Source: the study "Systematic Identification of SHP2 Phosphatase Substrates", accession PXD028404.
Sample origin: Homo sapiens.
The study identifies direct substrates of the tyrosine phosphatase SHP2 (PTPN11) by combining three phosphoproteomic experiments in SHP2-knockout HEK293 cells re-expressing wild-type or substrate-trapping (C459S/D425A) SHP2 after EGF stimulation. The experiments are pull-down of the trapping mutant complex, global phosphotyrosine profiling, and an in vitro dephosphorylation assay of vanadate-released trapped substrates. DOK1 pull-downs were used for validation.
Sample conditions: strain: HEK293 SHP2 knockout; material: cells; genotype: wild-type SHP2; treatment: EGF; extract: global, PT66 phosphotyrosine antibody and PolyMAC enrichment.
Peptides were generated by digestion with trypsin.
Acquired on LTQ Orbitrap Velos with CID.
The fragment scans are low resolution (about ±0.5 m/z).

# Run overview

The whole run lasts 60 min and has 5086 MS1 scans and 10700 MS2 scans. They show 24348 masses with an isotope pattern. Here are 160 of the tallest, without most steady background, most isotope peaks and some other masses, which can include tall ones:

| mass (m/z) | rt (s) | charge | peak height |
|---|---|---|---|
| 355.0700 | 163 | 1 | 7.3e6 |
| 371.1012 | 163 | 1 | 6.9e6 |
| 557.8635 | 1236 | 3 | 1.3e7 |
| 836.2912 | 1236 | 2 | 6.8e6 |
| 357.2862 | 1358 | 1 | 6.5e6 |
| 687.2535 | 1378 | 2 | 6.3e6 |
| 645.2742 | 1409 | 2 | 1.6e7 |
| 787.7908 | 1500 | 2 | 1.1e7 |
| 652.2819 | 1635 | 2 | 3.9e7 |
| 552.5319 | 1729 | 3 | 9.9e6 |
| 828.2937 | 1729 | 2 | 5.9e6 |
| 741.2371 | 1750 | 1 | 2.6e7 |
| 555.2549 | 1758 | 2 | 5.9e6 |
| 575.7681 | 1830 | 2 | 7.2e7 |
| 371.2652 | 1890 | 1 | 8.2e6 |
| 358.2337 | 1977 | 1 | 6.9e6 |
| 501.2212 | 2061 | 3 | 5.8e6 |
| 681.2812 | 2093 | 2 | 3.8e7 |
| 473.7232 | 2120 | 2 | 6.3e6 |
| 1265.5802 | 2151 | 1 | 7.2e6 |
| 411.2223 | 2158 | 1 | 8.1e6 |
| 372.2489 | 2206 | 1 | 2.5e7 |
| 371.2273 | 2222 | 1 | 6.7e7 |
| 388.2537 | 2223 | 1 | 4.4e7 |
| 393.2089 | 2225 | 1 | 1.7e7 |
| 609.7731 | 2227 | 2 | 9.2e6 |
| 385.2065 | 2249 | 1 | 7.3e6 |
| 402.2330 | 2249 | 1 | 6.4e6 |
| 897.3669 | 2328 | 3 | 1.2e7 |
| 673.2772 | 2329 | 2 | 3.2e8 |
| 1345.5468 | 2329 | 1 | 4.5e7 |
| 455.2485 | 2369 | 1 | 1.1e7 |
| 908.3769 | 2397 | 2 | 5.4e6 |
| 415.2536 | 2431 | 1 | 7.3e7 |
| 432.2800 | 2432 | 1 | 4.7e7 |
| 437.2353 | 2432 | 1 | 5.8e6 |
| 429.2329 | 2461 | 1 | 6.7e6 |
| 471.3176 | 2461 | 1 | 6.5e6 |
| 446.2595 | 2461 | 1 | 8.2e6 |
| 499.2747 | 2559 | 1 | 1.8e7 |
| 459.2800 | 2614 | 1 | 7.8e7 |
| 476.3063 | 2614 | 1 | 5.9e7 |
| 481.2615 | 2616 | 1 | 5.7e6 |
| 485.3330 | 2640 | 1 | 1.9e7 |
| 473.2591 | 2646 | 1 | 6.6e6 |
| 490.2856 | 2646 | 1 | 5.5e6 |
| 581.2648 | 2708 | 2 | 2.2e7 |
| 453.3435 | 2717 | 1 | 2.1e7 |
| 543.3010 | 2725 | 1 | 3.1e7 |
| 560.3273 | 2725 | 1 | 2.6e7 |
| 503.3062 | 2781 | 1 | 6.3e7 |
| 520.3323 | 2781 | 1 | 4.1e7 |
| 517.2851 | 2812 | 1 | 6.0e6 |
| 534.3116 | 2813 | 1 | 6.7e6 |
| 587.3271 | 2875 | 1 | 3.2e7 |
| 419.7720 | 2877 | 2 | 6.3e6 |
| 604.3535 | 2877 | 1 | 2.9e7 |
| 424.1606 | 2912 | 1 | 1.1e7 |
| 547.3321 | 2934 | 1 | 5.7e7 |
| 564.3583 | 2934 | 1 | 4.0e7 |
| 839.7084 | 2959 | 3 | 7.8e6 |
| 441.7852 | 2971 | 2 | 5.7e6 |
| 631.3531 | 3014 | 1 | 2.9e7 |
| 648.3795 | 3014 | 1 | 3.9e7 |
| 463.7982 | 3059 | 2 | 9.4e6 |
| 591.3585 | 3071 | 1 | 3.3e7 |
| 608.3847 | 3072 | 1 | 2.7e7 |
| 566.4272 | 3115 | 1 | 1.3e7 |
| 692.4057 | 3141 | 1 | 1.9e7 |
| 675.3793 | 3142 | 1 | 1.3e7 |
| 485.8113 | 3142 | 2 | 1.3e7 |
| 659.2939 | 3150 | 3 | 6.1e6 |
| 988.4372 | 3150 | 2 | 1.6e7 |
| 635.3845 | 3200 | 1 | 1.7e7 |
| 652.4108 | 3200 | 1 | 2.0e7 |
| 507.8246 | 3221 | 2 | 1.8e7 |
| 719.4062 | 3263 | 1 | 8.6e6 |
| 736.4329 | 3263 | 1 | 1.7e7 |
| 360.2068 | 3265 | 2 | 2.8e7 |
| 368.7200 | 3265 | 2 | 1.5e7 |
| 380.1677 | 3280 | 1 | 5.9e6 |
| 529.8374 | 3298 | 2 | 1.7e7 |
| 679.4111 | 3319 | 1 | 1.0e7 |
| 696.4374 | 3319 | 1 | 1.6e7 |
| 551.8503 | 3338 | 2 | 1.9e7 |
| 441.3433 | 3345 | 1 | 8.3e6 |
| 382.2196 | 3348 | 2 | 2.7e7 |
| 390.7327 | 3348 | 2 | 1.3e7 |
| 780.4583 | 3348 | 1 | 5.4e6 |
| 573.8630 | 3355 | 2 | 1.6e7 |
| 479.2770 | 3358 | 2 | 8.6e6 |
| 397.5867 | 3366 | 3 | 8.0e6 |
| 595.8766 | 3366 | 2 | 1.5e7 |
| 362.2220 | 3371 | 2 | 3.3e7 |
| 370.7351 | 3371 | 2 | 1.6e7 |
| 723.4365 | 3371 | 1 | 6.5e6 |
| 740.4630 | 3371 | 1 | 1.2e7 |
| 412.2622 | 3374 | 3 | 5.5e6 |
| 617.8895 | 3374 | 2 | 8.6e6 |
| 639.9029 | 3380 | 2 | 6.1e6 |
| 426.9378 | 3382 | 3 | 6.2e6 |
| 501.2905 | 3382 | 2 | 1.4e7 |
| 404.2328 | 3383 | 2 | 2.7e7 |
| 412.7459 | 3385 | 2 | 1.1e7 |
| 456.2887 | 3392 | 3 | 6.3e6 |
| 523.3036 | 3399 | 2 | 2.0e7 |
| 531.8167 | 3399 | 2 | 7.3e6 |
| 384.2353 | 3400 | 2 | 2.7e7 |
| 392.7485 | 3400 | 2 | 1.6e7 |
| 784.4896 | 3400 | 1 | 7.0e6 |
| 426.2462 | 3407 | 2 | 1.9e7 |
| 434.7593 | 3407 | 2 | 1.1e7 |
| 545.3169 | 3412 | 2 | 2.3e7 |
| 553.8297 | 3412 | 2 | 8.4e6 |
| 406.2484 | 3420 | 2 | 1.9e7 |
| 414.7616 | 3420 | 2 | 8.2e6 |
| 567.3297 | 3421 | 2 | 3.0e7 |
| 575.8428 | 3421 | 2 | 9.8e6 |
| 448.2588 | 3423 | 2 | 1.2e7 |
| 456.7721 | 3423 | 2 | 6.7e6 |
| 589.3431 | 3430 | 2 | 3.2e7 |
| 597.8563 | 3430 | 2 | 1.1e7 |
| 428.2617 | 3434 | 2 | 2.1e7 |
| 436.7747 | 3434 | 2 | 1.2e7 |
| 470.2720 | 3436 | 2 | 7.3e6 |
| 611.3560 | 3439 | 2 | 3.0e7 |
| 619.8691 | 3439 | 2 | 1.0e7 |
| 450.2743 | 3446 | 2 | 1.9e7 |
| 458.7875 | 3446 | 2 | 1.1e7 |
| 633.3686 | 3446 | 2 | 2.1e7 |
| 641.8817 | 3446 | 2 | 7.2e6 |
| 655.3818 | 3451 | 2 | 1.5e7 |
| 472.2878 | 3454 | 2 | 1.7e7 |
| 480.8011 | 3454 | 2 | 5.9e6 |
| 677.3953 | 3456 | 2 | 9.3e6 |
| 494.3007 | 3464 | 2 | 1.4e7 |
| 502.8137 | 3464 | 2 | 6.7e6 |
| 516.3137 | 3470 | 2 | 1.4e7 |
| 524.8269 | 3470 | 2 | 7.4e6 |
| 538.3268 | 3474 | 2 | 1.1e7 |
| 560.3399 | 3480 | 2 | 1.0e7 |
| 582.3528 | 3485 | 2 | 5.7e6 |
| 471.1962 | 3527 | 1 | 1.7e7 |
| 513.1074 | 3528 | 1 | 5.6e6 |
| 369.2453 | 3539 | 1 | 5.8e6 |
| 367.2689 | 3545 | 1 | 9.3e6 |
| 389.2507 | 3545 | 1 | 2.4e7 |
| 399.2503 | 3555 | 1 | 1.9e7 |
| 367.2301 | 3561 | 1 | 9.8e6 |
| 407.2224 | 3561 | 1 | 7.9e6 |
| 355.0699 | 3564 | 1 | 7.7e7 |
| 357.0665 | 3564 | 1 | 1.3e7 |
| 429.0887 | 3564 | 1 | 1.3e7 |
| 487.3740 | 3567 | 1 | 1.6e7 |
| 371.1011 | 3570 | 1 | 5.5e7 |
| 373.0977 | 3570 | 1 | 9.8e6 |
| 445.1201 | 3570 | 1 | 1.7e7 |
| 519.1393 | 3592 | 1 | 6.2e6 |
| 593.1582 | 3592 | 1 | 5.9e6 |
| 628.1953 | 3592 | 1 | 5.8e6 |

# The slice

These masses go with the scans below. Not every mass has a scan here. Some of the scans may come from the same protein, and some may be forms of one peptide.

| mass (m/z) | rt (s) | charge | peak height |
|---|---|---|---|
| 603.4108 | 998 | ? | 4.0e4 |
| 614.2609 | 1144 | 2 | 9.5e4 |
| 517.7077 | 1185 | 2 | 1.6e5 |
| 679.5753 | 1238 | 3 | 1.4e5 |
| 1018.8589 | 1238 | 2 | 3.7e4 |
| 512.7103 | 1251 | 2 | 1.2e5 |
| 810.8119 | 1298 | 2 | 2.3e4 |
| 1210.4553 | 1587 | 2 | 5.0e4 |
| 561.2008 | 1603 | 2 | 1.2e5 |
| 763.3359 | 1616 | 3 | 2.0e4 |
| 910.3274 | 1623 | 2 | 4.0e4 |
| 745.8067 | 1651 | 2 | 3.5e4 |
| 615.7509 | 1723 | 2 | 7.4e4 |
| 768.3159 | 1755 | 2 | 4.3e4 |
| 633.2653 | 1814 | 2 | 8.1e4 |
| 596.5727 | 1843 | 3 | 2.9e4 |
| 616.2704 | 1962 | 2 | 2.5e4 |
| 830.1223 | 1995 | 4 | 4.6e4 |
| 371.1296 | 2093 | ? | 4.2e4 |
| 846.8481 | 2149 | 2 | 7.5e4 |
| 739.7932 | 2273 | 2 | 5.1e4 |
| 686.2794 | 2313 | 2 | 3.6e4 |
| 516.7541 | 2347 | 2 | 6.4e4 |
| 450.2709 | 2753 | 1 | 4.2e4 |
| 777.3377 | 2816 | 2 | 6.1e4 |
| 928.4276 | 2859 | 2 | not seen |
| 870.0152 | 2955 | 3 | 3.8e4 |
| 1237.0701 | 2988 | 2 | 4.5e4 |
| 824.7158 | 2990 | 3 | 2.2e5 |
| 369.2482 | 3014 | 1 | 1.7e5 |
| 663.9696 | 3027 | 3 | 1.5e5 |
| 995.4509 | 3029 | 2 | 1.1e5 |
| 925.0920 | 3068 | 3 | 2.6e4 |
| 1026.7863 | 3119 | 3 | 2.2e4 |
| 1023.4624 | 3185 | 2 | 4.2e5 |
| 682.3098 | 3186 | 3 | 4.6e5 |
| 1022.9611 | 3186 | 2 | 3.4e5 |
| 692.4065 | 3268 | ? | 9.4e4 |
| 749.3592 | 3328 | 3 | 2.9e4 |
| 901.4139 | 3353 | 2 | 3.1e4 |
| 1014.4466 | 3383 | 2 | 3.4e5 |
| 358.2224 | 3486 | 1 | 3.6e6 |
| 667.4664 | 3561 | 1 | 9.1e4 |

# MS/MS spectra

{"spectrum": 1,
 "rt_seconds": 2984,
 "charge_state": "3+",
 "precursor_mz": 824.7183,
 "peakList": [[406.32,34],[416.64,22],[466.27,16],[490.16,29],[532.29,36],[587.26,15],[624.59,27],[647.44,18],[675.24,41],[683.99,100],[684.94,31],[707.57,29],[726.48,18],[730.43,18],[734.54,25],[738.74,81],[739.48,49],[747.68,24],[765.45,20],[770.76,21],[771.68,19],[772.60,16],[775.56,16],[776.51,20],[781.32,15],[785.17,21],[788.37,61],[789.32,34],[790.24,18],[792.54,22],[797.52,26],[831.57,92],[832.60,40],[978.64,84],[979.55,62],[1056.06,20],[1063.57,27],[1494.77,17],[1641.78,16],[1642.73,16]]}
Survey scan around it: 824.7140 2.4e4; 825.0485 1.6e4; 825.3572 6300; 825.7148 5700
Ions assigned: y4 (406.32), y6 +LQ (647.44), y7 +S (734.54), y8 +P (831.57), y8 2+ (416.64), y9 +F (978.64), y9 2+ (490.16), b7 (707.57), b9 +IY(+79.97) (1063.57), b9 2+ (532.29), b12 2+ +SDT (683.99), b13 +Q (1494.77), b14 +F (1641.78), b11-H2O 2+ (624.59), a8 (792.54), y8 isotope (832.60), y9 isotope (979.55), b14 isotope (1642.73)
What it could be:
#1 TPQGPPEIY(+79.97)SDTQFPSLQSTAK (tentative)
#2 T(+79.97)PQGPPEIYSDTQFPSLQSTAK (doubtful)
The fragments leave the site open.

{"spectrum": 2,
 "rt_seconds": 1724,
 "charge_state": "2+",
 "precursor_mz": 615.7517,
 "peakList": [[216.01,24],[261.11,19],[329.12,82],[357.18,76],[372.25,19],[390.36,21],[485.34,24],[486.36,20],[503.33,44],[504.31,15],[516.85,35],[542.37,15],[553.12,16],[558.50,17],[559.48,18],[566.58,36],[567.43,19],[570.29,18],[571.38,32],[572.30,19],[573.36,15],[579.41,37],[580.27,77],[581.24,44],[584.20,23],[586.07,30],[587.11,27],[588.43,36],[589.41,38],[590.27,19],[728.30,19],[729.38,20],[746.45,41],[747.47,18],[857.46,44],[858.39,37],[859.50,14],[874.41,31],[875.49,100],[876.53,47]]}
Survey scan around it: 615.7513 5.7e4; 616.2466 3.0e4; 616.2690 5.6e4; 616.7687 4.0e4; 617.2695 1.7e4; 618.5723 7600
Ions assigned: y3 +QSR (390.36), y4 +I (503.33), y5 +Y(+79.97) (746.45), y6 +Q (874.41), y7 2+ +Y(+79.97) (559.48), b2 +IY(+79.97) (357.18), b4 +QY(+79.97) (728.30), y3-H2O (372.25), y5-NH3 (729.38), a2 (329.12), b3 or y4-H2O (485.34), y4 isotope (504.31), y5 isotope (747.47)
What it could be:
#1 IY(+79.97)QY(+79.97)IQSR (confident)

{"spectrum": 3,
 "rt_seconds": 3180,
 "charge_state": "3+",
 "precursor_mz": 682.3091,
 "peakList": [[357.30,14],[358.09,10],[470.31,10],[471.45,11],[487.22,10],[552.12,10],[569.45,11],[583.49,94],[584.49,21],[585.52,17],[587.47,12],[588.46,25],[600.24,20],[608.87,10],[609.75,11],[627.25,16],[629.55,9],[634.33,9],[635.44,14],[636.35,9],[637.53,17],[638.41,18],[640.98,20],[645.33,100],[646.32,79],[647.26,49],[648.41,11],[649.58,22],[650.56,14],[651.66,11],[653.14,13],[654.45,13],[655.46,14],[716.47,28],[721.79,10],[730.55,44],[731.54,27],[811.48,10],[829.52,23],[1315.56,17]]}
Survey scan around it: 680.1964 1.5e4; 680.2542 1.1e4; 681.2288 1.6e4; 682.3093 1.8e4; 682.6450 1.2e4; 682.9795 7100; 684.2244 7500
Ions assigned: y3 +PIK (357.30), y5 +PE (583.49), y6 +F (730.55), y9 2+ +Y(+79.97)NE (608.87), b5 (587.47), b6 +E (716.47), b7 +L (829.52), b10 +Y(+79.97)NE (1315.56), b4-H2O (470.31), b5-H2O (569.45), b7-H2O (811.48), b10-H2O 2+ (649.58), y5 isotope (584.49)
What it could be:
#1 QETEVELY(+79.97)NEFPEPIK (fairly confident)

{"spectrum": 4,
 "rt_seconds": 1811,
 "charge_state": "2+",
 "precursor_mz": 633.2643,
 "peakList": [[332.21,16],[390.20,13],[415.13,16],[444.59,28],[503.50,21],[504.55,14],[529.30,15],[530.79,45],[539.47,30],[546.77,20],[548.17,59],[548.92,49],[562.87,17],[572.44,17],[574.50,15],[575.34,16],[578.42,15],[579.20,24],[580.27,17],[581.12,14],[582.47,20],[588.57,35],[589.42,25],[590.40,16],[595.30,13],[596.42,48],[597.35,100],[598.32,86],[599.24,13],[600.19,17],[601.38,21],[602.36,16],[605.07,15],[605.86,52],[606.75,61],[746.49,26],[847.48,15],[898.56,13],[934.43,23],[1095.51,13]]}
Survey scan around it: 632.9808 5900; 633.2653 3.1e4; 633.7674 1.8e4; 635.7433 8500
Ions assigned: y3 +QSR (390.20), y4 +L (503.50), y5 +Y[+79.9663] (746.49), y6 +T (847.48), y7 +S (934.43), y8 +C[+58.0055] (1095.51), y8 2+ (548.17), b3 +AVC[+58.0055] (332.21)
What it could be:
#1 AVC[+58.0055]STY[+79.9663]LQSR (leaning)
#2 AVC[+58.0055]ST[+79.9663]YLQSR (doubtful)
The fragments leave the site open.

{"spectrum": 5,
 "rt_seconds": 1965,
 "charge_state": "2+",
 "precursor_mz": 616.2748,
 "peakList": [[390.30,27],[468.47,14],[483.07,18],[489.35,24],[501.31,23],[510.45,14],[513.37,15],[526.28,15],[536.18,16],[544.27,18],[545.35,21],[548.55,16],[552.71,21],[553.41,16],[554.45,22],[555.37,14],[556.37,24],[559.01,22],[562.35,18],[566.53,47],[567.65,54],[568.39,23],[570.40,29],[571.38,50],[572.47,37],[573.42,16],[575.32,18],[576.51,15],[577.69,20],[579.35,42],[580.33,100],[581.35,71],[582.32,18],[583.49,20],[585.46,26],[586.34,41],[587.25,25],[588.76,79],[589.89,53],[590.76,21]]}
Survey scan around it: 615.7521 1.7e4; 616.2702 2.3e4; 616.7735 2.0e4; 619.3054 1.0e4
Ions assigned: y3 +NTR (390.30), y4 +V (489.35), b4 (501.31)
What it could be:
#1 AAY(+79.97)DIEVNTR (tentative)

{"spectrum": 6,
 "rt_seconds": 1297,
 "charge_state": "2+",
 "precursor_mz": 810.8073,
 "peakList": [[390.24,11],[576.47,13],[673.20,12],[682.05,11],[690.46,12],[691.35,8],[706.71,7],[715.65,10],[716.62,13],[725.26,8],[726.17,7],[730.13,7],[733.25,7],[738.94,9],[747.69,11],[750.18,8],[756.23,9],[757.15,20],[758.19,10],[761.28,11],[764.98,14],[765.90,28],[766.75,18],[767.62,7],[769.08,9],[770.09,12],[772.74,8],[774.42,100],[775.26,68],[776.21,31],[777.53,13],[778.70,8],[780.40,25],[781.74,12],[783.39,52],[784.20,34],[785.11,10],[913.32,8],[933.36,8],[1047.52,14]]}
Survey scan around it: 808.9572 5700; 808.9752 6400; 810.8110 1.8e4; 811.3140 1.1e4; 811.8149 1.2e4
Ions assigned: y3 +NTR (390.24), y5 +SV (576.47), y6 +N (690.46), y7 +Y(+79.97) (933.36), y8 +N (1047.52), y11 2+ +ADE (682.05), b7-H2O (913.32)
What it could be:
#1 EEADENY(+79.97)NSVNTR (fairly confident)

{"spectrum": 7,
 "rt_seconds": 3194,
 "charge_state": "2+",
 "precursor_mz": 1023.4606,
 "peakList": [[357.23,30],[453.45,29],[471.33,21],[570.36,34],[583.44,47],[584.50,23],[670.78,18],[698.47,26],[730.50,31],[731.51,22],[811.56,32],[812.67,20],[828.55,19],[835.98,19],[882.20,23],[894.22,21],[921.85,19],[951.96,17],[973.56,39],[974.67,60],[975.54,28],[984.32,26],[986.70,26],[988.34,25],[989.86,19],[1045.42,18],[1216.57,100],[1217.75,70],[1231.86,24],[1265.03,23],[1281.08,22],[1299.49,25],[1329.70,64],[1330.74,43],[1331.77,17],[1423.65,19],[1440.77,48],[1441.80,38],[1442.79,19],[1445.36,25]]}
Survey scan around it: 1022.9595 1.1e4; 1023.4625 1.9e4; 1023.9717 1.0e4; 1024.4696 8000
Ions assigned: y3 +PIK (357.23), y5 +PE (583.44), y6 +F (730.50), y8 +NE (973.56), y9 +Y(+79.97) (1216.57), y10 +L (1329.70), b4-NH3 (471.33), b5-NH3 (570.36), b6-H2O (698.47), b7-H2O (811.56), y5 isotope (584.50), b7-H2O isotope (812.67), y9 isotope (1217.75), y10 isotope (1330.74)
What it could be:
#1 QETEVELY(+79.97)NEFPEPIK as its M+1 isotope (fairly confident)

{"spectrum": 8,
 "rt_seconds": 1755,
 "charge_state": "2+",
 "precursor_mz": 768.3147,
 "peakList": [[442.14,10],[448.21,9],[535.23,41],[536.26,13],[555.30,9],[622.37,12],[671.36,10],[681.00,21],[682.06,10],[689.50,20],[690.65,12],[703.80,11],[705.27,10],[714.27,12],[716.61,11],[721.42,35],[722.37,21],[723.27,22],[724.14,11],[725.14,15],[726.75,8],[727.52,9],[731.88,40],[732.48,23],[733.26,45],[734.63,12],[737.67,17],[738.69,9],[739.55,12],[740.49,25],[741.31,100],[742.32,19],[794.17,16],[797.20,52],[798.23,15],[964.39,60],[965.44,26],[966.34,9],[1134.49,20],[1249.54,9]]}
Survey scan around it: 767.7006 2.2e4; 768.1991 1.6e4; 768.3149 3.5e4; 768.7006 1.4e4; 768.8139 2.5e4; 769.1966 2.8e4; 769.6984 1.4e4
Ions assigned: y4 (448.21), y5 +S (535.23), y7 +SV (721.42), y8 +Y(+79.97) (964.39), y10 +GI (1134.49), y12 2+ +EN (689.50), y13 2+ +A (725.14), b5-NH3 (442.14), b6-NH3 (555.30), b7-H2O (797.20), y5 isotope (536.26), y7 isotope (722.37), b7-H2O isotope (798.23), y8 isotope (965.44)
What it could be:
#1 SAENGIY(+79.97)SVSGDEK (confident)

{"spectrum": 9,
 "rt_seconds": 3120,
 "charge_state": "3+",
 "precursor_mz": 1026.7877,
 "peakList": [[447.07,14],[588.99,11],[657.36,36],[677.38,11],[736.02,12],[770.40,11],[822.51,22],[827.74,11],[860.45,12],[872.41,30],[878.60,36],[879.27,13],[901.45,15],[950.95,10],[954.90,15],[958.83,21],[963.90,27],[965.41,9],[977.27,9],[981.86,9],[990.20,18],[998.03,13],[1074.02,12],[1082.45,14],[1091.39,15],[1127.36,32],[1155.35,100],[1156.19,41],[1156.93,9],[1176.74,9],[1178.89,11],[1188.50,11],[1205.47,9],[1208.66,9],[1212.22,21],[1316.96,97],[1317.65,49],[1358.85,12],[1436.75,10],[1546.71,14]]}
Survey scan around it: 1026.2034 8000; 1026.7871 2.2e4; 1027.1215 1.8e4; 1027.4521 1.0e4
Ions assigned: y8 (822.51), y11 +PEK (1176.74), y17 2+ (998.03), y19 2+ +EG (1091.39), y21 2+ +GA (1155.35), y24 2+ +PLL (1316.96), y26 3+ +QE (963.90), b3 +(+42.01)-M(+15.99)QE (447.07), b5 +PL (657.36), b15 2+ (878.60), b14 2+ or b7 (827.74)
What it could be:
#1 (+42.01)-M(+15.99)QEPLLGAEGPDY(+79.97)DTFPEKPPPSPGDR (leaning)
#2 (+42.01)-M(+15.99)QEPLLGAEGPDYDT(+79.97)FPEKPPPSPGDR (doubtful)
The fragments leave the site open.

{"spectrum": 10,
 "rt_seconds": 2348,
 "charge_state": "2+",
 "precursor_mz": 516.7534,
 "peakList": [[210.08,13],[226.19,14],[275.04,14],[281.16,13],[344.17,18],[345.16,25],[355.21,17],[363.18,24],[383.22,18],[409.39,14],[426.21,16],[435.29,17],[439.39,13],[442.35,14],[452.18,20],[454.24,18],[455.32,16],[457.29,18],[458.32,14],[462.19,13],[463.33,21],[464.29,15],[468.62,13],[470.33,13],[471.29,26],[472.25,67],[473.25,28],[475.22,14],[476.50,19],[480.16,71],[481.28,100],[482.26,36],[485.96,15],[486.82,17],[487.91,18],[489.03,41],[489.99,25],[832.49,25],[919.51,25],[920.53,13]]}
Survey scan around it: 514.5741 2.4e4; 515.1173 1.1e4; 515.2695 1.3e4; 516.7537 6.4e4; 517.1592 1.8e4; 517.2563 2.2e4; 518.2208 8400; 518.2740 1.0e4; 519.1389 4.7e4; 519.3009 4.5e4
Ions assigned: y3 +TDK (363.18), y4 +L (476.50), y6 +Y(+79.97)L (832.49), y7 +S (919.51), y3-H2O (345.16), b3-H2O (426.21), y7 isotope (920.53)
What it could be:
#1 ISY(+79.97)LLTDK (tentative)
#2 IS(+79.97)YLLTDK (doubtful)
The fragments leave the site open.

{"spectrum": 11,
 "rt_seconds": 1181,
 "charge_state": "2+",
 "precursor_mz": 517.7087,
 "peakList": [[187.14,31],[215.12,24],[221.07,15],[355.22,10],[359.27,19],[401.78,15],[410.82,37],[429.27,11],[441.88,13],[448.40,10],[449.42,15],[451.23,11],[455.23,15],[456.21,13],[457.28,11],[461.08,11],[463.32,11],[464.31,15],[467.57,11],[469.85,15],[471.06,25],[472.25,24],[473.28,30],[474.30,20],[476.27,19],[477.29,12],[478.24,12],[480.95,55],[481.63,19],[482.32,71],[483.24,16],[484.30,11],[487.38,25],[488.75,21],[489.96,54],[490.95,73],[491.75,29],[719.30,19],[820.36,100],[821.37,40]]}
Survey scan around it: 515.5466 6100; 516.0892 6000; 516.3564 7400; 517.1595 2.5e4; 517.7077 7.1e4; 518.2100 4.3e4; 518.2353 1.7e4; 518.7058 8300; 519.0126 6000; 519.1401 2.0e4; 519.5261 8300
Ions assigned: y4 (476.27), y5 +Y(+79.97) (719.30), y6 +T (820.36), y6 2+ (410.82), b2 +DV (215.12), a2 (187.14), y6 isotope (821.37)
What it could be:
#1 DVTY(+79.97)EEAK (leaning)
#2 DVT(+79.97)YEEAK (doubtful)
The fragments leave the site open.

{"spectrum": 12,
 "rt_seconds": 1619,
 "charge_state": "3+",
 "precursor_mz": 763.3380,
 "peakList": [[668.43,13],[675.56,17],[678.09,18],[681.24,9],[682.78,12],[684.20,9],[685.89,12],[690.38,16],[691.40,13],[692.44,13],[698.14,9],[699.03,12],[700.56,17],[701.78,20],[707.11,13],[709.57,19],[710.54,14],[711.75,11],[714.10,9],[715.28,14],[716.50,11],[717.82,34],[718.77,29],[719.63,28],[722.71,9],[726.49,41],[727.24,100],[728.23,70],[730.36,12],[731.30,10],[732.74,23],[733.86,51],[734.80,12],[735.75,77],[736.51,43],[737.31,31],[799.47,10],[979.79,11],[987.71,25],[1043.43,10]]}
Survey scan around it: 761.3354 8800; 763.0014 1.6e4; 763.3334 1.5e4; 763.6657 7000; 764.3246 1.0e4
Ions assigned: none made
What it could be: no reliable match

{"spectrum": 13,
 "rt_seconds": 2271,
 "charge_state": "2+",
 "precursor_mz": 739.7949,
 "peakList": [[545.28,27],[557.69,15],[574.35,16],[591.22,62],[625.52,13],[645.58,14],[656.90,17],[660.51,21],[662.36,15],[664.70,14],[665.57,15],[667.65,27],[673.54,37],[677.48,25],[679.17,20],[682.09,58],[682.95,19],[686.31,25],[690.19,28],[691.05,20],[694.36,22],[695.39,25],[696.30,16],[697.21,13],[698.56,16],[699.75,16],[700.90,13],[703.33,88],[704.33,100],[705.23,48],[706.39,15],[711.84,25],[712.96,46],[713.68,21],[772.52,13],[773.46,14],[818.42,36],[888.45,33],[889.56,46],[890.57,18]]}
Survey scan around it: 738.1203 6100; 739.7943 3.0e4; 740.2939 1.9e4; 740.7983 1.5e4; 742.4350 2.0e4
Ions assigned: y5 (591.22), y6 +I (704.33), y7 +N (818.42), y8 +A (889.56), b8 (888.45), y6-H2O (686.31), y6 isotope (705.23), y8 isotope (890.57)
What it could be:
#1 SS(+79.97)TSFANIQENSN (doubtful)
#2 SSTS(+79.97)FANIQENSN (doubtful)
#3 S(+79.97)STSFANIQENSN (doubtful)
#4 SST(+79.97)SFANIQENSN (doubtful)
The fragments leave the site open.

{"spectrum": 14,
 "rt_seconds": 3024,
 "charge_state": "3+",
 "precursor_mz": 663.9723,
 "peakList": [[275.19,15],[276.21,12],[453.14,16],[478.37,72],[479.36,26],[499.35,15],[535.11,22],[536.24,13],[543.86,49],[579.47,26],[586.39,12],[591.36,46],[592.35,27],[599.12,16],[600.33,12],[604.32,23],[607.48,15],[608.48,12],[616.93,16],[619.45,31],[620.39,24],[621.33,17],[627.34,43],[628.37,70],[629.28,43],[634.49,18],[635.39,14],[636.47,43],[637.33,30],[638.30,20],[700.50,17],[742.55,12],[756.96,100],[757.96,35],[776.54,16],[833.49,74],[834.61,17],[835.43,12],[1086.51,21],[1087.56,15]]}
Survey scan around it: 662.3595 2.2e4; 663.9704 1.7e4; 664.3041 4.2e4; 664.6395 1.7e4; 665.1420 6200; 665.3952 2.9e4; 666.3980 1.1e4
Ions assigned: y4 (478.37), y5 +L (591.36), y7 +GQ (776.54), y8 +G (833.49), y9 2+ +A (453.14), b5 (499.35), b6 +Y(+79.97) (742.55), b9 +DND (1086.51), b9 2+ (543.86), b10 2+ +A (579.47), b12 2+ +GG (636.47), b13 2+ +Q (700.50), b14 2+ +L (756.96), b12-H2O 2+ (627.34), y4 isotope (479.36), y8 isotope (834.61), b9 isotope (1087.56)
What it could be:
#1 LSLGQY(+79.97)DNDAGGQLPFSK (fairly confident)

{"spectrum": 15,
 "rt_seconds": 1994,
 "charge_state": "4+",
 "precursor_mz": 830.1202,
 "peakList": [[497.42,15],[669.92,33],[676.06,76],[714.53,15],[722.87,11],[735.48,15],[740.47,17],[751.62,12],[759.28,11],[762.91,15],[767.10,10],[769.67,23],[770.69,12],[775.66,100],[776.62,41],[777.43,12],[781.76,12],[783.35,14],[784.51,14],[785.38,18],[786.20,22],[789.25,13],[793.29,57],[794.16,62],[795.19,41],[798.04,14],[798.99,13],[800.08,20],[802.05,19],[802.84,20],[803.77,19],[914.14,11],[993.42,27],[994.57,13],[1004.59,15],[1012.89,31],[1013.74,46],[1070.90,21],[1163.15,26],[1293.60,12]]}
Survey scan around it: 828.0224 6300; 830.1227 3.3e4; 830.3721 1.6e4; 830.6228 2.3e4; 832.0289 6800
Ions assigned: y17 2+ (1013.74), y17 3+ (676.06), y18 2+ +D (1070.90), y18 3+ (714.53), y20 2+ +PS (1163.15), y20 3+ (775.66), b8 (993.42), b8 2+ (497.42), b14 2+ (802.84), y17-H2O 2+ (1004.59), b8 isotope (994.57)
What it could be:
#1 LEEHLENQPSDPTNTY(+79.97)ARPAEPVEEEN(+0.98)K (doubtful)
#2 LEEHLENQPSDPTNTY(+79.97)ARPAEPVEEENK as its M+1 isotope (doubtful)
#3 LEEHLENQPSDPTN(+0.98)TY(+79.97)ARPAEPVEEENK (doubtful)
A deamidated peptide is hard to tell from a heavier isotope of the unmodified one.

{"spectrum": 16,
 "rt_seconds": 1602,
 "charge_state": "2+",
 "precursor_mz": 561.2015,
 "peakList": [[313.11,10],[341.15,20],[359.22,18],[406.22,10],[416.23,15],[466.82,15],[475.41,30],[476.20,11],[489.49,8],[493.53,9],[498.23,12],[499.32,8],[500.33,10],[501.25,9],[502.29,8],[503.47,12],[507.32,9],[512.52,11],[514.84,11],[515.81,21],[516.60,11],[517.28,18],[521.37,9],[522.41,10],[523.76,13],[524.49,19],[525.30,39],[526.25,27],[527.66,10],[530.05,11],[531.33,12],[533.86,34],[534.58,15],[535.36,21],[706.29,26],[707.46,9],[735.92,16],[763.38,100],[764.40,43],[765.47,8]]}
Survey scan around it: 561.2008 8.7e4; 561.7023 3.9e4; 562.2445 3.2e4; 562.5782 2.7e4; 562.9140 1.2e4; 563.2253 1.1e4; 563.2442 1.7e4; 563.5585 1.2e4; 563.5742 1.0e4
Ions assigned: y4 (406.22), y6 +GY(+79.97) (706.29), y7 +G (763.38), y8 2+ +W (475.41), b3 +DGW (359.22), b4 +G (416.23), b3-H2O (341.15), y6 isotope (707.46), y7 isotope (764.40)
What it could be:
#1 DGWGGY(+79.97)GSDK (fairly confident)

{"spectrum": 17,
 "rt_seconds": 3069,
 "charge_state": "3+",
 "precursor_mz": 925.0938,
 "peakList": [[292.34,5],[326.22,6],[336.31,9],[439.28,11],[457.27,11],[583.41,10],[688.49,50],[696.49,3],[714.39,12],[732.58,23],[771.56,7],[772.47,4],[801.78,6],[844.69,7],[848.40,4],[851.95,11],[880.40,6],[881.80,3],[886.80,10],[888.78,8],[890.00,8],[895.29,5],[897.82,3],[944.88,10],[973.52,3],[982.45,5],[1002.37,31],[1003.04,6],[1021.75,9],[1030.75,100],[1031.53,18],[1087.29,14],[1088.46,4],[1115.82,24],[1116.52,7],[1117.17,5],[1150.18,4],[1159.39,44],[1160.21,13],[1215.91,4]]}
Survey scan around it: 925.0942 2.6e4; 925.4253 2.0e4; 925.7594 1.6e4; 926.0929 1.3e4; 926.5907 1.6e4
Ions assigned: y16 2+ (801.78), y20 2+ (944.88), y21 2+ +D (1002.37), y23 2+ +LG (1087.29), y24 2+ +G (1115.82), y25 2+ +S (1159.39), y26 2+ +L (1215.91), y27 3+ +T (844.69), b4 (457.27), b7 +SGL (714.39), b8 +G (771.56), b9 +D (886.80), b10 +S (973.52), y14-H3PO4 2+ (688.49), y19-H3PO4 2+ (851.95), y22-H2O 2+ (1021.75), y25-H2O 2+ (1150.18), b3-H2O (326.22), b4-H2O (439.28), b6-H2O (583.41), b7-H2O (696.49), y22 2+ or b11 (1030.75), b8 isotope (772.47)
What it could be:
#1 (+42.01)-AETLSGLGDSGAAGAAALSS(+79.97)ASSETGTRR (doubtful)
#2 (+42.01)-AETLSGLGDSGAAGAAALS(+79.97)SASSETGTRR (doubtful)
#3 (+42.01)-AETLSGLGDSGAAGAAALSSAS(+79.97)SETGTRR (doubtful)
#4 (+42.01)-AETLSGLGDSGAAGAAALSSASS(+79.97)ETGTRR (doubtful)
The fragments leave the site open.

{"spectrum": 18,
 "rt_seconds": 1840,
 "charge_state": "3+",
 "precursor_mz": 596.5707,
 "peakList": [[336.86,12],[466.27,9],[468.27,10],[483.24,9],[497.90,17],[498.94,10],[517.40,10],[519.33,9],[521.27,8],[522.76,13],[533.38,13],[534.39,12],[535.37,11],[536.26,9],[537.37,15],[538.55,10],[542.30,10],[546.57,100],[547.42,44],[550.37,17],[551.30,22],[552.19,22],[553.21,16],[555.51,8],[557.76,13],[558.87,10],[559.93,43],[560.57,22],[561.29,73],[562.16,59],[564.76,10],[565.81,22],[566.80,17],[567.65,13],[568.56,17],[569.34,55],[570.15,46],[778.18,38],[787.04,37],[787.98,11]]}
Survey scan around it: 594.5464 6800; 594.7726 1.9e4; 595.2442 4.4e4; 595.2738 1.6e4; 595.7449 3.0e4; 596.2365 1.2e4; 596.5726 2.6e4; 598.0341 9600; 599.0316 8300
Ions assigned: none made
What it could be: no confident match

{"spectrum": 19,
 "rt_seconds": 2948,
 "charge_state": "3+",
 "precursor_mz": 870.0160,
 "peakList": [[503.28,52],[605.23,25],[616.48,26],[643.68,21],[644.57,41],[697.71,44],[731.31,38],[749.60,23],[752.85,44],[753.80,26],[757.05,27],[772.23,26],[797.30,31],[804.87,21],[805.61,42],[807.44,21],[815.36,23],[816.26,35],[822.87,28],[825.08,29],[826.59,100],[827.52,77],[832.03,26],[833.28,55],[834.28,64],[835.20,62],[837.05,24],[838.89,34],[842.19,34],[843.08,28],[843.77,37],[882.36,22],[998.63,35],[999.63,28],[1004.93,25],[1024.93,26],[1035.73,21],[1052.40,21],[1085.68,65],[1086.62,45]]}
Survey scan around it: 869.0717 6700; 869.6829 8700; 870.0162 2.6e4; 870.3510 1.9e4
Ions assigned: y5 (503.28), y6 +L (616.48), y8 +PL (826.59), y10 +GD (998.63), y11 +S (1085.68), b6 (605.23), b8 +SD (807.44), b12 2+ (697.71), b14 2+ +QS (805.61), b16-H2O 2+ (882.36), precursor-H3PO4 3+ (837.05), y10 isotope (999.63), y11 isotope (1086.62)
What it could be:
#1 HGS(+79.97)GADSDY(+79.97)ENTQSGDPLLGLEGK as its M+1 isotope (tentative)
#2 HGSGADS(+79.97)DY(+79.97)ENTQSGDPLLGLEGK as its M+1 isotope (doubtful)
#3 HGS(+79.97)GADS(+79.97)DYENTQSGDPLLGLEGK as its M+1 isotope (doubtful)
The fragments leave the site open.

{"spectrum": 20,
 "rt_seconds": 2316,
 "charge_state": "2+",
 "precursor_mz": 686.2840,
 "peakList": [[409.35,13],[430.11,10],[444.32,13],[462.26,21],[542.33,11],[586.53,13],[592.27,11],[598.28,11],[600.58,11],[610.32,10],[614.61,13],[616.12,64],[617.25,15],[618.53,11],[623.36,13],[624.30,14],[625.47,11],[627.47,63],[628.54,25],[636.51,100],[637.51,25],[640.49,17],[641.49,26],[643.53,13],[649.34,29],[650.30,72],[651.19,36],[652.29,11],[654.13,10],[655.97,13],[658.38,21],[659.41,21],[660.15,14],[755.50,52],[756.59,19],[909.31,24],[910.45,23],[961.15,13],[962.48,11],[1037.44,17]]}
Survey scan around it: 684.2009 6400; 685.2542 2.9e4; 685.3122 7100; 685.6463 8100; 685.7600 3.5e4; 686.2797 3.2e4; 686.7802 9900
Ions assigned: y4 (462.26), y6 +PV (658.38), y7 +P (755.50), b5 (616.12), b8 +PPV (909.31), b9 +Q (1037.44), b5-H2O (598.28), b5 isotope (617.25), y7 isotope (756.59)
What it could be:
#1 ADGY(+79.97)EPPVQESV as its M+1 isotope (leaning)

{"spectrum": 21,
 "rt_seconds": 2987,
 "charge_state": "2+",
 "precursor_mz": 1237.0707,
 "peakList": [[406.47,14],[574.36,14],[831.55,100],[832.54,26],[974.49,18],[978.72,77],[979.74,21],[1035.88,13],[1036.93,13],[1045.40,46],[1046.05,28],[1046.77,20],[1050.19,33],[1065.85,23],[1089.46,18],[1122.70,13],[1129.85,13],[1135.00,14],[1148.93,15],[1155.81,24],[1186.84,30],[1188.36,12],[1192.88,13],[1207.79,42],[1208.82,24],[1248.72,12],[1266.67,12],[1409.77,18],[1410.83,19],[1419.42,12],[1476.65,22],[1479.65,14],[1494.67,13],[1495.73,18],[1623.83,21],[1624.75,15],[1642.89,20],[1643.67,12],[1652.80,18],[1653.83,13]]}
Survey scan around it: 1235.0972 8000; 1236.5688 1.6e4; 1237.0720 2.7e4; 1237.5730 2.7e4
Ions assigned: y4 (406.47), y8 (831.55), y9 +F (978.72), y11 +TQ (1207.79), y13 +SD (1409.77), y14 +Y(+79.97) (1652.80), b13 (1494.67), b13-H2O (1476.65), b14-H2O (1623.83), y18 2+ or b9-H2O (1045.40), y8 isotope (832.54), y9 isotope (979.74), y11 isotope (1208.82), y13 isotope (1410.83), y14 isotope (1653.83)
What it could be:
#1 TPQGPPEIY(+79.97)SDTQFPSLQSTAK as its M+1 isotope (leaning)
#2 TPQ(+0.98)GPPEIY(+79.97)SDTQFPSLQSTAK (doubtful)
A deamidated peptide is hard to tell from a heavier isotope of the unmodified one.

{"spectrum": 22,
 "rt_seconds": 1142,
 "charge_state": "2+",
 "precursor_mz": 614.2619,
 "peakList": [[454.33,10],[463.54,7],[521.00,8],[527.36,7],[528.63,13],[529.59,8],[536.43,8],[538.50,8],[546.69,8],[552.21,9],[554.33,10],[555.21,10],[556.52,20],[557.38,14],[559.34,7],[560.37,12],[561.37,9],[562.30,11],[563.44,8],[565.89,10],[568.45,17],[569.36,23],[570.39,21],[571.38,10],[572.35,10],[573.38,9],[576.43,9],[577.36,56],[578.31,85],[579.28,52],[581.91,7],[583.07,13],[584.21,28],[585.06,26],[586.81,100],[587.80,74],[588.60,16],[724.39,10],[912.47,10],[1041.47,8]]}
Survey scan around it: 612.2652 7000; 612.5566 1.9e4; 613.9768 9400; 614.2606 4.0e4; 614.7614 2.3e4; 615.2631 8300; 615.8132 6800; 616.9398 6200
Ions assigned: y8 (912.47), y9 +E (1041.47), b5 (584.21)
What it could be:
#1 SVES(+79.97)TSPEPSK (tentative)
#2 SVESTS(+79.97)PEPSK (doubtful)
#3 SVEST(+79.97)SPEPSK (doubtful)
The fragments leave the site open.

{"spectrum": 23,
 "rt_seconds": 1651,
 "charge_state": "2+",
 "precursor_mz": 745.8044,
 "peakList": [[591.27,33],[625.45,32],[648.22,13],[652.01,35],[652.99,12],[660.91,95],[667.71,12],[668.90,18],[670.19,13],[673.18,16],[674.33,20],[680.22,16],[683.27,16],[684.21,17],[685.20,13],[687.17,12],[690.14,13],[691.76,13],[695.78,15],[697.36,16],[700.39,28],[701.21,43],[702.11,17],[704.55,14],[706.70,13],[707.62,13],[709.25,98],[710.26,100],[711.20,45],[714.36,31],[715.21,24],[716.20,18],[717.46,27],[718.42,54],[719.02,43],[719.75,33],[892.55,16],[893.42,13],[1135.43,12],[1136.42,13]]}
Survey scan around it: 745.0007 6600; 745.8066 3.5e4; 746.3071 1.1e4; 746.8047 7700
Ions assigned: y5 (591.27), y8 +DSV (892.55), y9 +Y(+79.97) (1135.43), y10 2+ +N (625.45), y11 2+ +A (660.91), y12 2+ +V (710.26), b6 (714.36), b6-NH3 (697.36)
What it could be:
#1 AVANY(+79.97)DSVEEGEK (confident)

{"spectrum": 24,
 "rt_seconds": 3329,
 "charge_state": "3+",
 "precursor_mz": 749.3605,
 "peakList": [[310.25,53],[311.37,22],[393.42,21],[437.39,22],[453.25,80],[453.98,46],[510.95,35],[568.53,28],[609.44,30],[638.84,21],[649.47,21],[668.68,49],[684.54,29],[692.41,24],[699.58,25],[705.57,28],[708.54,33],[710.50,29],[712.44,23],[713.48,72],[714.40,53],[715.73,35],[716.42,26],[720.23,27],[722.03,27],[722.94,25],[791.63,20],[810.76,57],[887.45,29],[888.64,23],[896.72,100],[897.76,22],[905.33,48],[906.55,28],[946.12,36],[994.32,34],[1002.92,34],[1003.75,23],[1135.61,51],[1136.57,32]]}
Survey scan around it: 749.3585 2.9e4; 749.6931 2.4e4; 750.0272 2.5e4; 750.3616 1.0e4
Ions assigned: y3 +FVK (393.42), y7 (905.33), y7 2+ (453.25), y8 2+ +D (510.95), y9 +D (1135.61), y9 2+ (568.53), y11 2+ +TV (668.68), y14 2+ +VGQ (810.76), y16 2+ +GD (896.72), y17 2+ +V (946.12), y18 2+ +L (1002.92), b14 2+ (720.23), b4-H2O (437.39), y7-H2O or y16-H2O 2+ (887.45), y9 isotope (1136.57)
What it could be:
#1 EILVGDVGQTVDDPY(+79.97)ATFVK (fairly confident)

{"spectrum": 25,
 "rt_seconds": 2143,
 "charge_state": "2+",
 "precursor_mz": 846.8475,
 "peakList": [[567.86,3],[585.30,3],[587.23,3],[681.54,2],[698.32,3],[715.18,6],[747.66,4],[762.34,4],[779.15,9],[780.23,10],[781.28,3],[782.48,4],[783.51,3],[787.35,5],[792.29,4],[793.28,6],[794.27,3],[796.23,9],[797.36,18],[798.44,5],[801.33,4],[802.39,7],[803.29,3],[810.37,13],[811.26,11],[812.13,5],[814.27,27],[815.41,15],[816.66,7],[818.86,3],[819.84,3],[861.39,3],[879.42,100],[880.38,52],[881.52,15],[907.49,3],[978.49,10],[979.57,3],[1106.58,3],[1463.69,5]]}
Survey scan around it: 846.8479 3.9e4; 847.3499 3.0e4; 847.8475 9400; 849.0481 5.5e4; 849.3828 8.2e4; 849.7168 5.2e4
Ions assigned: y6 (782.48), y7 +P (879.42), y8 +V (978.49), y9 +Q (1106.58), y11 +Y(+79.97)N (1463.69), b4 (587.23), b5 +Q (715.18), b6 +V (814.27), y7-H2O (861.39), b5-NH3 (698.32), b6-NH3 (797.36), b6-H2O or y12 2+ (796.23), b6-NH3 isotope (798.44), b6 isotope (815.41), y7 isotope (880.38), y8 isotope (979.57)
What it could be:
#1 TQY(+79.97)NQVPSEDFER (fairly confident)

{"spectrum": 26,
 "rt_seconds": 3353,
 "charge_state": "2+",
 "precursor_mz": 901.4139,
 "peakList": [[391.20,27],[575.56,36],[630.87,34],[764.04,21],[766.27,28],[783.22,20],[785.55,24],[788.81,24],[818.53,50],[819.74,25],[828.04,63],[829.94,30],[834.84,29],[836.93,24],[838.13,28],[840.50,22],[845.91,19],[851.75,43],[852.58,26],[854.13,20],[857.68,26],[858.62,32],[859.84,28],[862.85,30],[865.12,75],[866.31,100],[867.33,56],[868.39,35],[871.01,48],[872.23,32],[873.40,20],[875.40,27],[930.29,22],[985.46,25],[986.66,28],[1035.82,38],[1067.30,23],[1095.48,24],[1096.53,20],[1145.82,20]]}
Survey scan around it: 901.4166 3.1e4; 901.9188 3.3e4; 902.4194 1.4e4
Ions assigned: y3 +KDE (391.20), y5 +AL (575.56), y6 +Y(+79.97) (818.53), y9 +DVL (1145.82), y10 2+ +D (630.87), b14 2+ (828.04)
What it could be:
#1 LNVSQDDVLY(+79.97)ALKDE (fairly confident)
#2 LNVS(+79.97)QDDVLYALKDE (doubtful)
The fragments leave the site open.

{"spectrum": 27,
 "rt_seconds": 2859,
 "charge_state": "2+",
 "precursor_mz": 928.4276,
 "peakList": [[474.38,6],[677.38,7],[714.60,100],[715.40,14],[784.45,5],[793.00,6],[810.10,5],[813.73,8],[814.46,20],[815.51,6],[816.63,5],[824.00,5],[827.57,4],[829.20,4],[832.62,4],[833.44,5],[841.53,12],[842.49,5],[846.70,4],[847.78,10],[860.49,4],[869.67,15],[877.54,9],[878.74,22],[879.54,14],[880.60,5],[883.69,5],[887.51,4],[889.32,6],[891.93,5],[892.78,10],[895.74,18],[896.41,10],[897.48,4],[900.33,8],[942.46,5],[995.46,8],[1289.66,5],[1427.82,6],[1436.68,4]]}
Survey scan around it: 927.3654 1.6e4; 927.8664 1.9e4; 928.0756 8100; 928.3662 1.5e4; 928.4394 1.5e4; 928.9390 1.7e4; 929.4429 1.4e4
Ions assigned: y7 (677.38), y9 +TV (877.54), y13 (1427.82), y13 2+ (714.60), y16 2+ +LDE (892.78), y9-NH3 (860.49)
What it could be:
#1 ALDEPPY(+79.97)LTVGTDVSAK (leaning)

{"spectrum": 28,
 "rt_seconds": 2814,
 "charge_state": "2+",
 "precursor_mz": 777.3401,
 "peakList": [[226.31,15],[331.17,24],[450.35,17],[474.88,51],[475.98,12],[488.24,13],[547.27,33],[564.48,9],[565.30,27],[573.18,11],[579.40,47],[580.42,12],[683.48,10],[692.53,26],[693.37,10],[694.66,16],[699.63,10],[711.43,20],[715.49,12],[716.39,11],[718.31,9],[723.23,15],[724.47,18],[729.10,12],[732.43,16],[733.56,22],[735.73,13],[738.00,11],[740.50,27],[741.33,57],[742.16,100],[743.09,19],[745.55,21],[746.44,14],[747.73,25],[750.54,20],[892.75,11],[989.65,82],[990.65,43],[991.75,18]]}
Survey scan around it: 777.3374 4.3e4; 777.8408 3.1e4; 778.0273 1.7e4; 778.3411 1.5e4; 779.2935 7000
Ions assigned: y3 +FQR (450.35), y4 +E (579.40), y5 +I (692.53), y8 +PIS (989.65), b2 +SY(+79.97) (331.17), b4 +SM(+15.99) (565.30), b4-H2O (547.27), y4 isotope (580.42), y5 isotope (693.37), y8 isotope (990.65)
What it could be:
#1 SY(+79.97)SM(+15.99)PISIEFQR (leaning)
#2 S(+79.97)YSM(+15.99)PISIEFQR (doubtful)
#3 SYS(+79.97)M(+15.99)PISIEFQR (doubtful)
The fragments leave the site open.

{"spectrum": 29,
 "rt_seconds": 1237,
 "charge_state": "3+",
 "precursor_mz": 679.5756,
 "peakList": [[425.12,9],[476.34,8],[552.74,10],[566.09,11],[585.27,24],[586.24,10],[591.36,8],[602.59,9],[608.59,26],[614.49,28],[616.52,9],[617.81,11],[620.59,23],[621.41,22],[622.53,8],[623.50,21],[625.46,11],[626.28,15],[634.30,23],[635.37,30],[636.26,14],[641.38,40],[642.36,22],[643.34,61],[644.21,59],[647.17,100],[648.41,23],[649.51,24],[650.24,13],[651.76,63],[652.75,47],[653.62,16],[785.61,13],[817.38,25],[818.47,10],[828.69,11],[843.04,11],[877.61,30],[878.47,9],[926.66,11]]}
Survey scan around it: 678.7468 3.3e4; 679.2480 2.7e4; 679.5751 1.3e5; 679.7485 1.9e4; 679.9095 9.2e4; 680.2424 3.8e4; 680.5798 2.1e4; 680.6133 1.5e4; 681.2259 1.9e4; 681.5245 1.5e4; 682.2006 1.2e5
Ions assigned: y10 2+ (585.27), y13 2+ +DER (785.61), y14 2+ +D (843.04), y15 2+ +S(+79.97) (926.66), b11 2+ (651.76), y15-H3PO4 2+ (877.61), b5-NH3 (566.09), precursor-H3PO4 3+ (647.17)
What it could be:
#1 ANS(+79.97)DDERPVAS(+79.97)DNDDEK (fairly confident)

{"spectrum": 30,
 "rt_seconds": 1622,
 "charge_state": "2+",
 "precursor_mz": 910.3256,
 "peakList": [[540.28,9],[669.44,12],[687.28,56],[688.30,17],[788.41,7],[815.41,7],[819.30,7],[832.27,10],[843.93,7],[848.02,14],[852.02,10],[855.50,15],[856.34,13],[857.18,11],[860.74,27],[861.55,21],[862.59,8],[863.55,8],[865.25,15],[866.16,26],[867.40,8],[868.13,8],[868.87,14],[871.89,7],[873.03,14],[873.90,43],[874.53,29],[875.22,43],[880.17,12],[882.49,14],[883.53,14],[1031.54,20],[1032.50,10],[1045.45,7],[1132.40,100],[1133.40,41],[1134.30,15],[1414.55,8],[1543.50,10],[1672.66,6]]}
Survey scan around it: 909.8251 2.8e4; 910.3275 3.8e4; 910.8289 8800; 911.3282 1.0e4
Ions assigned: y6 (788.41), y8 +QE (1045.45), y9 +S (1132.40), b6 (687.28), b9 +SQE (1031.54), b13 (1543.50), y7-H3PO4 (819.30), b6-H2O (669.44), precursor-H3PO4 2+ (860.74), b6 isotope (688.30), b9 isotope (1032.50), y9 isotope (1133.40)
What it could be:
#1 EEEEGISQES(+79.97)SEEEQ as its M+1 isotope (leaning)
#2 EEEEGISQESS(+79.97)EEEQ as its M+1 isotope (doubtful)
The fragments leave the site open.

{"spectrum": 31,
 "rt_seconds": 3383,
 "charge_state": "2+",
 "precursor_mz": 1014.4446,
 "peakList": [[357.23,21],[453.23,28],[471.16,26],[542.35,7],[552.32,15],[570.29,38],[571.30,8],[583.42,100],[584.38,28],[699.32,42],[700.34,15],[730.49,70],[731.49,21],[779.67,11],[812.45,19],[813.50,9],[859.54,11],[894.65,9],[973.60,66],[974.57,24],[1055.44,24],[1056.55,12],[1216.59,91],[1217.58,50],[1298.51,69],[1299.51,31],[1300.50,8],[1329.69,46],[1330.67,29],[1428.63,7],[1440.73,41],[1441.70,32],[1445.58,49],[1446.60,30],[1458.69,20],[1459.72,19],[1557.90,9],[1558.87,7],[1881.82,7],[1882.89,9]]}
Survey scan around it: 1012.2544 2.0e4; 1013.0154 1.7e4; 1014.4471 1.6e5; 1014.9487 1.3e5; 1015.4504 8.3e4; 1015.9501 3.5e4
Relative to scan 3, the neutral mass is about 17.03 Da lighter. Recurring here: scan 3's y3, y5 and y6. Shifted by that mass: that scan's b5 to 570.29, b6 to 699.32, b7 to 812.45, b10 to 1298.51.
Ions assigned: y3 +PIK (357.23), y5 +PE (583.42), y6 +F (730.49), y7 +E (859.54), y8 +N (973.60), y9 +Y(+79.97) (1216.59), y10 +L (1329.69), y11 +E (1458.69), y12 +V (1557.90), y12 2+ (779.67), y14 2+ +TE (894.65), b4 (471.16), b5 +V (570.29), b6 +E (699.32), b7 +L (812.45), b8 +Y(+79.97) (1055.44), b10 +NE (1298.51), b11 +F (1445.58), b15 (1881.82), b4-H2O (453.23), b5-H2O (552.32), b11-NH3 (1428.63), a5 (542.35), b5 isotope (571.30), y5 isotope (584.38), b6 isotope (700.34), y6 isotope (731.49), b7 isotope (813.50), y8 isotope (974.57), b8 isotope (1056.55), y9 isotope (1217.58), b10 isotope (1299.51), y10 isotope (1330.67), b11 isotope (1446.60), y11 isotope (1459.72), y12 isotope (1558.87), b15 isotope (1882.89)
What it could be:
#1 (-17.03)-QETEVELY(+79.97)NEFPEPIK (confident)

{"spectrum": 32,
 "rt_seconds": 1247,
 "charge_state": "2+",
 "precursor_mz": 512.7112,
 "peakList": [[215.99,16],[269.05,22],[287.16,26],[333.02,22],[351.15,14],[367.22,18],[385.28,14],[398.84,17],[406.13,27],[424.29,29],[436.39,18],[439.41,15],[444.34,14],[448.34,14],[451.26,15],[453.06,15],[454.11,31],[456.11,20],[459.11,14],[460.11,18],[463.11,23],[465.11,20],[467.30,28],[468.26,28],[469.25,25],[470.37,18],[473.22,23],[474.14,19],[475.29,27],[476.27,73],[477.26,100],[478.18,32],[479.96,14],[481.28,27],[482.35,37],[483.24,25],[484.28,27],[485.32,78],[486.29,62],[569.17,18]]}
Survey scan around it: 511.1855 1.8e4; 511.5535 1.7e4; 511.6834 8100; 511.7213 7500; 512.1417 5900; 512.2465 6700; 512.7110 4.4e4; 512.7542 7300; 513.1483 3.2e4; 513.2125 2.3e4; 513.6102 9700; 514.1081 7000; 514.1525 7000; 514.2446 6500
Ions assigned: y3 +HTK (385.28), y4 +A (456.11), b3 +(-17.03)-QVY(+79.97) (454.11), b4 +D (569.17)
What it could be:
#1 (-17.03)-QVY(+79.97)DAHTK (fairly confident)

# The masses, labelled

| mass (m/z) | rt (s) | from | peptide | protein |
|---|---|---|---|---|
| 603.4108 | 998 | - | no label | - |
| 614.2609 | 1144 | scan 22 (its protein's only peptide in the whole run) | SVES(+79.97)TSPEPSK (site uncertain) | SON (rests on one peptide) |
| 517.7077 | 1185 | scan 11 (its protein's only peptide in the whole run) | DVTY(+79.97)EEAK (site uncertain) | RAB14 (rests on one peptide) |
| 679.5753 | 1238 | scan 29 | ANS(+79.97)DDERPVAS(+79.97)DNDDEK | LEO1 |
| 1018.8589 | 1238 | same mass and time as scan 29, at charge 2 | ANS(+79.97)DDERPVAS(+79.97)DNDDEK | LEO1 |
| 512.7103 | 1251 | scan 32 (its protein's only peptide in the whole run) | (-17.03)-QVY(+79.97)DAHTK | CAV1 (rests on one peptide) |
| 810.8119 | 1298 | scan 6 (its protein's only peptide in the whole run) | EEADENY(+79.97)NSVNTR | STX4 (rests on one peptide) |
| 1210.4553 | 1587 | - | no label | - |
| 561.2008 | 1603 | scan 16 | DGWGGY(+79.97)GSDK | SAFB (or a close relative) |
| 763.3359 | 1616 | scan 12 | no label | - |
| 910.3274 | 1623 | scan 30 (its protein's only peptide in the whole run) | EEEEGISQES(+79.97)SEEEQ as its M+1 isotope (site uncertain) | HMGA1 (rests on one peptide) |
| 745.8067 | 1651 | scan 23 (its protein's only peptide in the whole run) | AVANY(+79.97)DSVEEGEK | HSD17B4 (rests on one peptide) |
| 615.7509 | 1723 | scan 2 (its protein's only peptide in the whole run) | IY(+79.97)QY(+79.97)IQSR | DYRK1A (or a close relative) (rests on one peptide) |
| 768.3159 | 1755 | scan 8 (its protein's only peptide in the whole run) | SAENGIY(+79.97)SVSGDEK | SLC6A8 (rests on one peptide) |
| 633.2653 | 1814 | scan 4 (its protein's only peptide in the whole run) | AVC[+58.0055]STY[+79.9663]LQSR (site uncertain) | HIPK1 (or a close relative) (rests on one peptide) |
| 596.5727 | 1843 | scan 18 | no label | - |
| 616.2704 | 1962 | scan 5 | AAY(+79.97)DIEVNTR (uncertain) | FLOT1, if the peptide is right |
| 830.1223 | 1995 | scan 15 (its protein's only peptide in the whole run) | LEEHLENQPSDPTNTY(+79.97)ARPAEPVEEEN(+0.98)K (only a guess) | SGMS2, if the peptide is right (rests on one peptide) |
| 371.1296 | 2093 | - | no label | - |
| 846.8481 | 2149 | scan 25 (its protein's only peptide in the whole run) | TQY(+79.97)NQVPSEDFER | CXADR (rests on one peptide) |
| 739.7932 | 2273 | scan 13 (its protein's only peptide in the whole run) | SS(+79.97)TSFANIQENSN (site uncertain) | OSTM1 (rests on one peptide) |
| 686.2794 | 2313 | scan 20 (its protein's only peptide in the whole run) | ADGY(+79.97)EPPVQESV as its M+1 isotope (uncertain) | RPS3A, if the peptide is right (rests on one peptide) |
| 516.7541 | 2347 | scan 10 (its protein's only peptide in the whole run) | ISY(+79.97)LLTDK (only a guess) | ATP9A, if the peptide is right (rests on one peptide) |
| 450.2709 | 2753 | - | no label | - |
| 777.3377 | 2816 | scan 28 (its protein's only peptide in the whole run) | SY(+79.97)SM(+15.99)PISIEFQR (site uncertain) | LIN9 (rests on one peptide) |
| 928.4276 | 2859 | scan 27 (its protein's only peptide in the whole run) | ALDEPPY(+79.97)LTVGTDVSAK (uncertain) | ARID4B, if the peptide is right (rests on one peptide) |
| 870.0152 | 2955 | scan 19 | HGS(+79.97)GADSDY(+79.97)ENTQSGDPLLGLEGK as its M+1 isotope (site uncertain) | GIT1 |
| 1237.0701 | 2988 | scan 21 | TPQGPPEIY(+79.97)SDTQFPSLQSTAK as its M+1 isotope (uncertain) | CDV3 |
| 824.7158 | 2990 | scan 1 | TPQGPPEIY(+79.97)SDTQFPSLQSTAK (site uncertain) | CDV3 |
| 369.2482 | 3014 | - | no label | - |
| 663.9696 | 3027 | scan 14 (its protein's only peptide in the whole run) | LSLGQY(+79.97)DNDAGGQLPFSK | TNS3 (rests on one peptide) |
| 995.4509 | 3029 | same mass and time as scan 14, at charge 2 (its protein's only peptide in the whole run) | LSLGQY(+79.97)DNDAGGQLPFSK | TNS3 (rests on one peptide) |
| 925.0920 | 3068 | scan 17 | (+42.01)-AETLSGLGDSGAAGAAALSS(+79.97)ASSETGTRR (only a guess) | SAFB, if the peptide is right |
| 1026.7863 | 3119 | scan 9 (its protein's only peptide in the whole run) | (+42.01)-M(+15.99)QEPLLGAEGPDY(+79.97)DTFPEKPPPSPGDR (site uncertain) | SLC2A6 (rests on one peptide) |
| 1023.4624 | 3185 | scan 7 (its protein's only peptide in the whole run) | QETEVELY(+79.97)NEFPEPIK as its M+1 isotope | RAB7A (rests on one peptide) |
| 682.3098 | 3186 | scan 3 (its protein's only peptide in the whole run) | QETEVELY(+79.97)NEFPEPIK | RAB7A (rests on one peptide) |
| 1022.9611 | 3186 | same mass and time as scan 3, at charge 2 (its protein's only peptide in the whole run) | QETEVELY(+79.97)NEFPEPIK | RAB7A (rests on one peptide) |
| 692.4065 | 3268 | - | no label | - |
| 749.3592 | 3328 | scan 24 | EILVGDVGQTVDDPY(+79.97)ATFVK | CFL1 |
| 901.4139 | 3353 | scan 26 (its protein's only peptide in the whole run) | LNVSQDDVLY(+79.97)ALKDE (site uncertain) | ORC1 (rests on one peptide) |
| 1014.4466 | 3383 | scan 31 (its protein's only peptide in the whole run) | (-17.03)-QETEVELY(+79.97)NEFPEPIK | RAB7A (rests on one peptide) |
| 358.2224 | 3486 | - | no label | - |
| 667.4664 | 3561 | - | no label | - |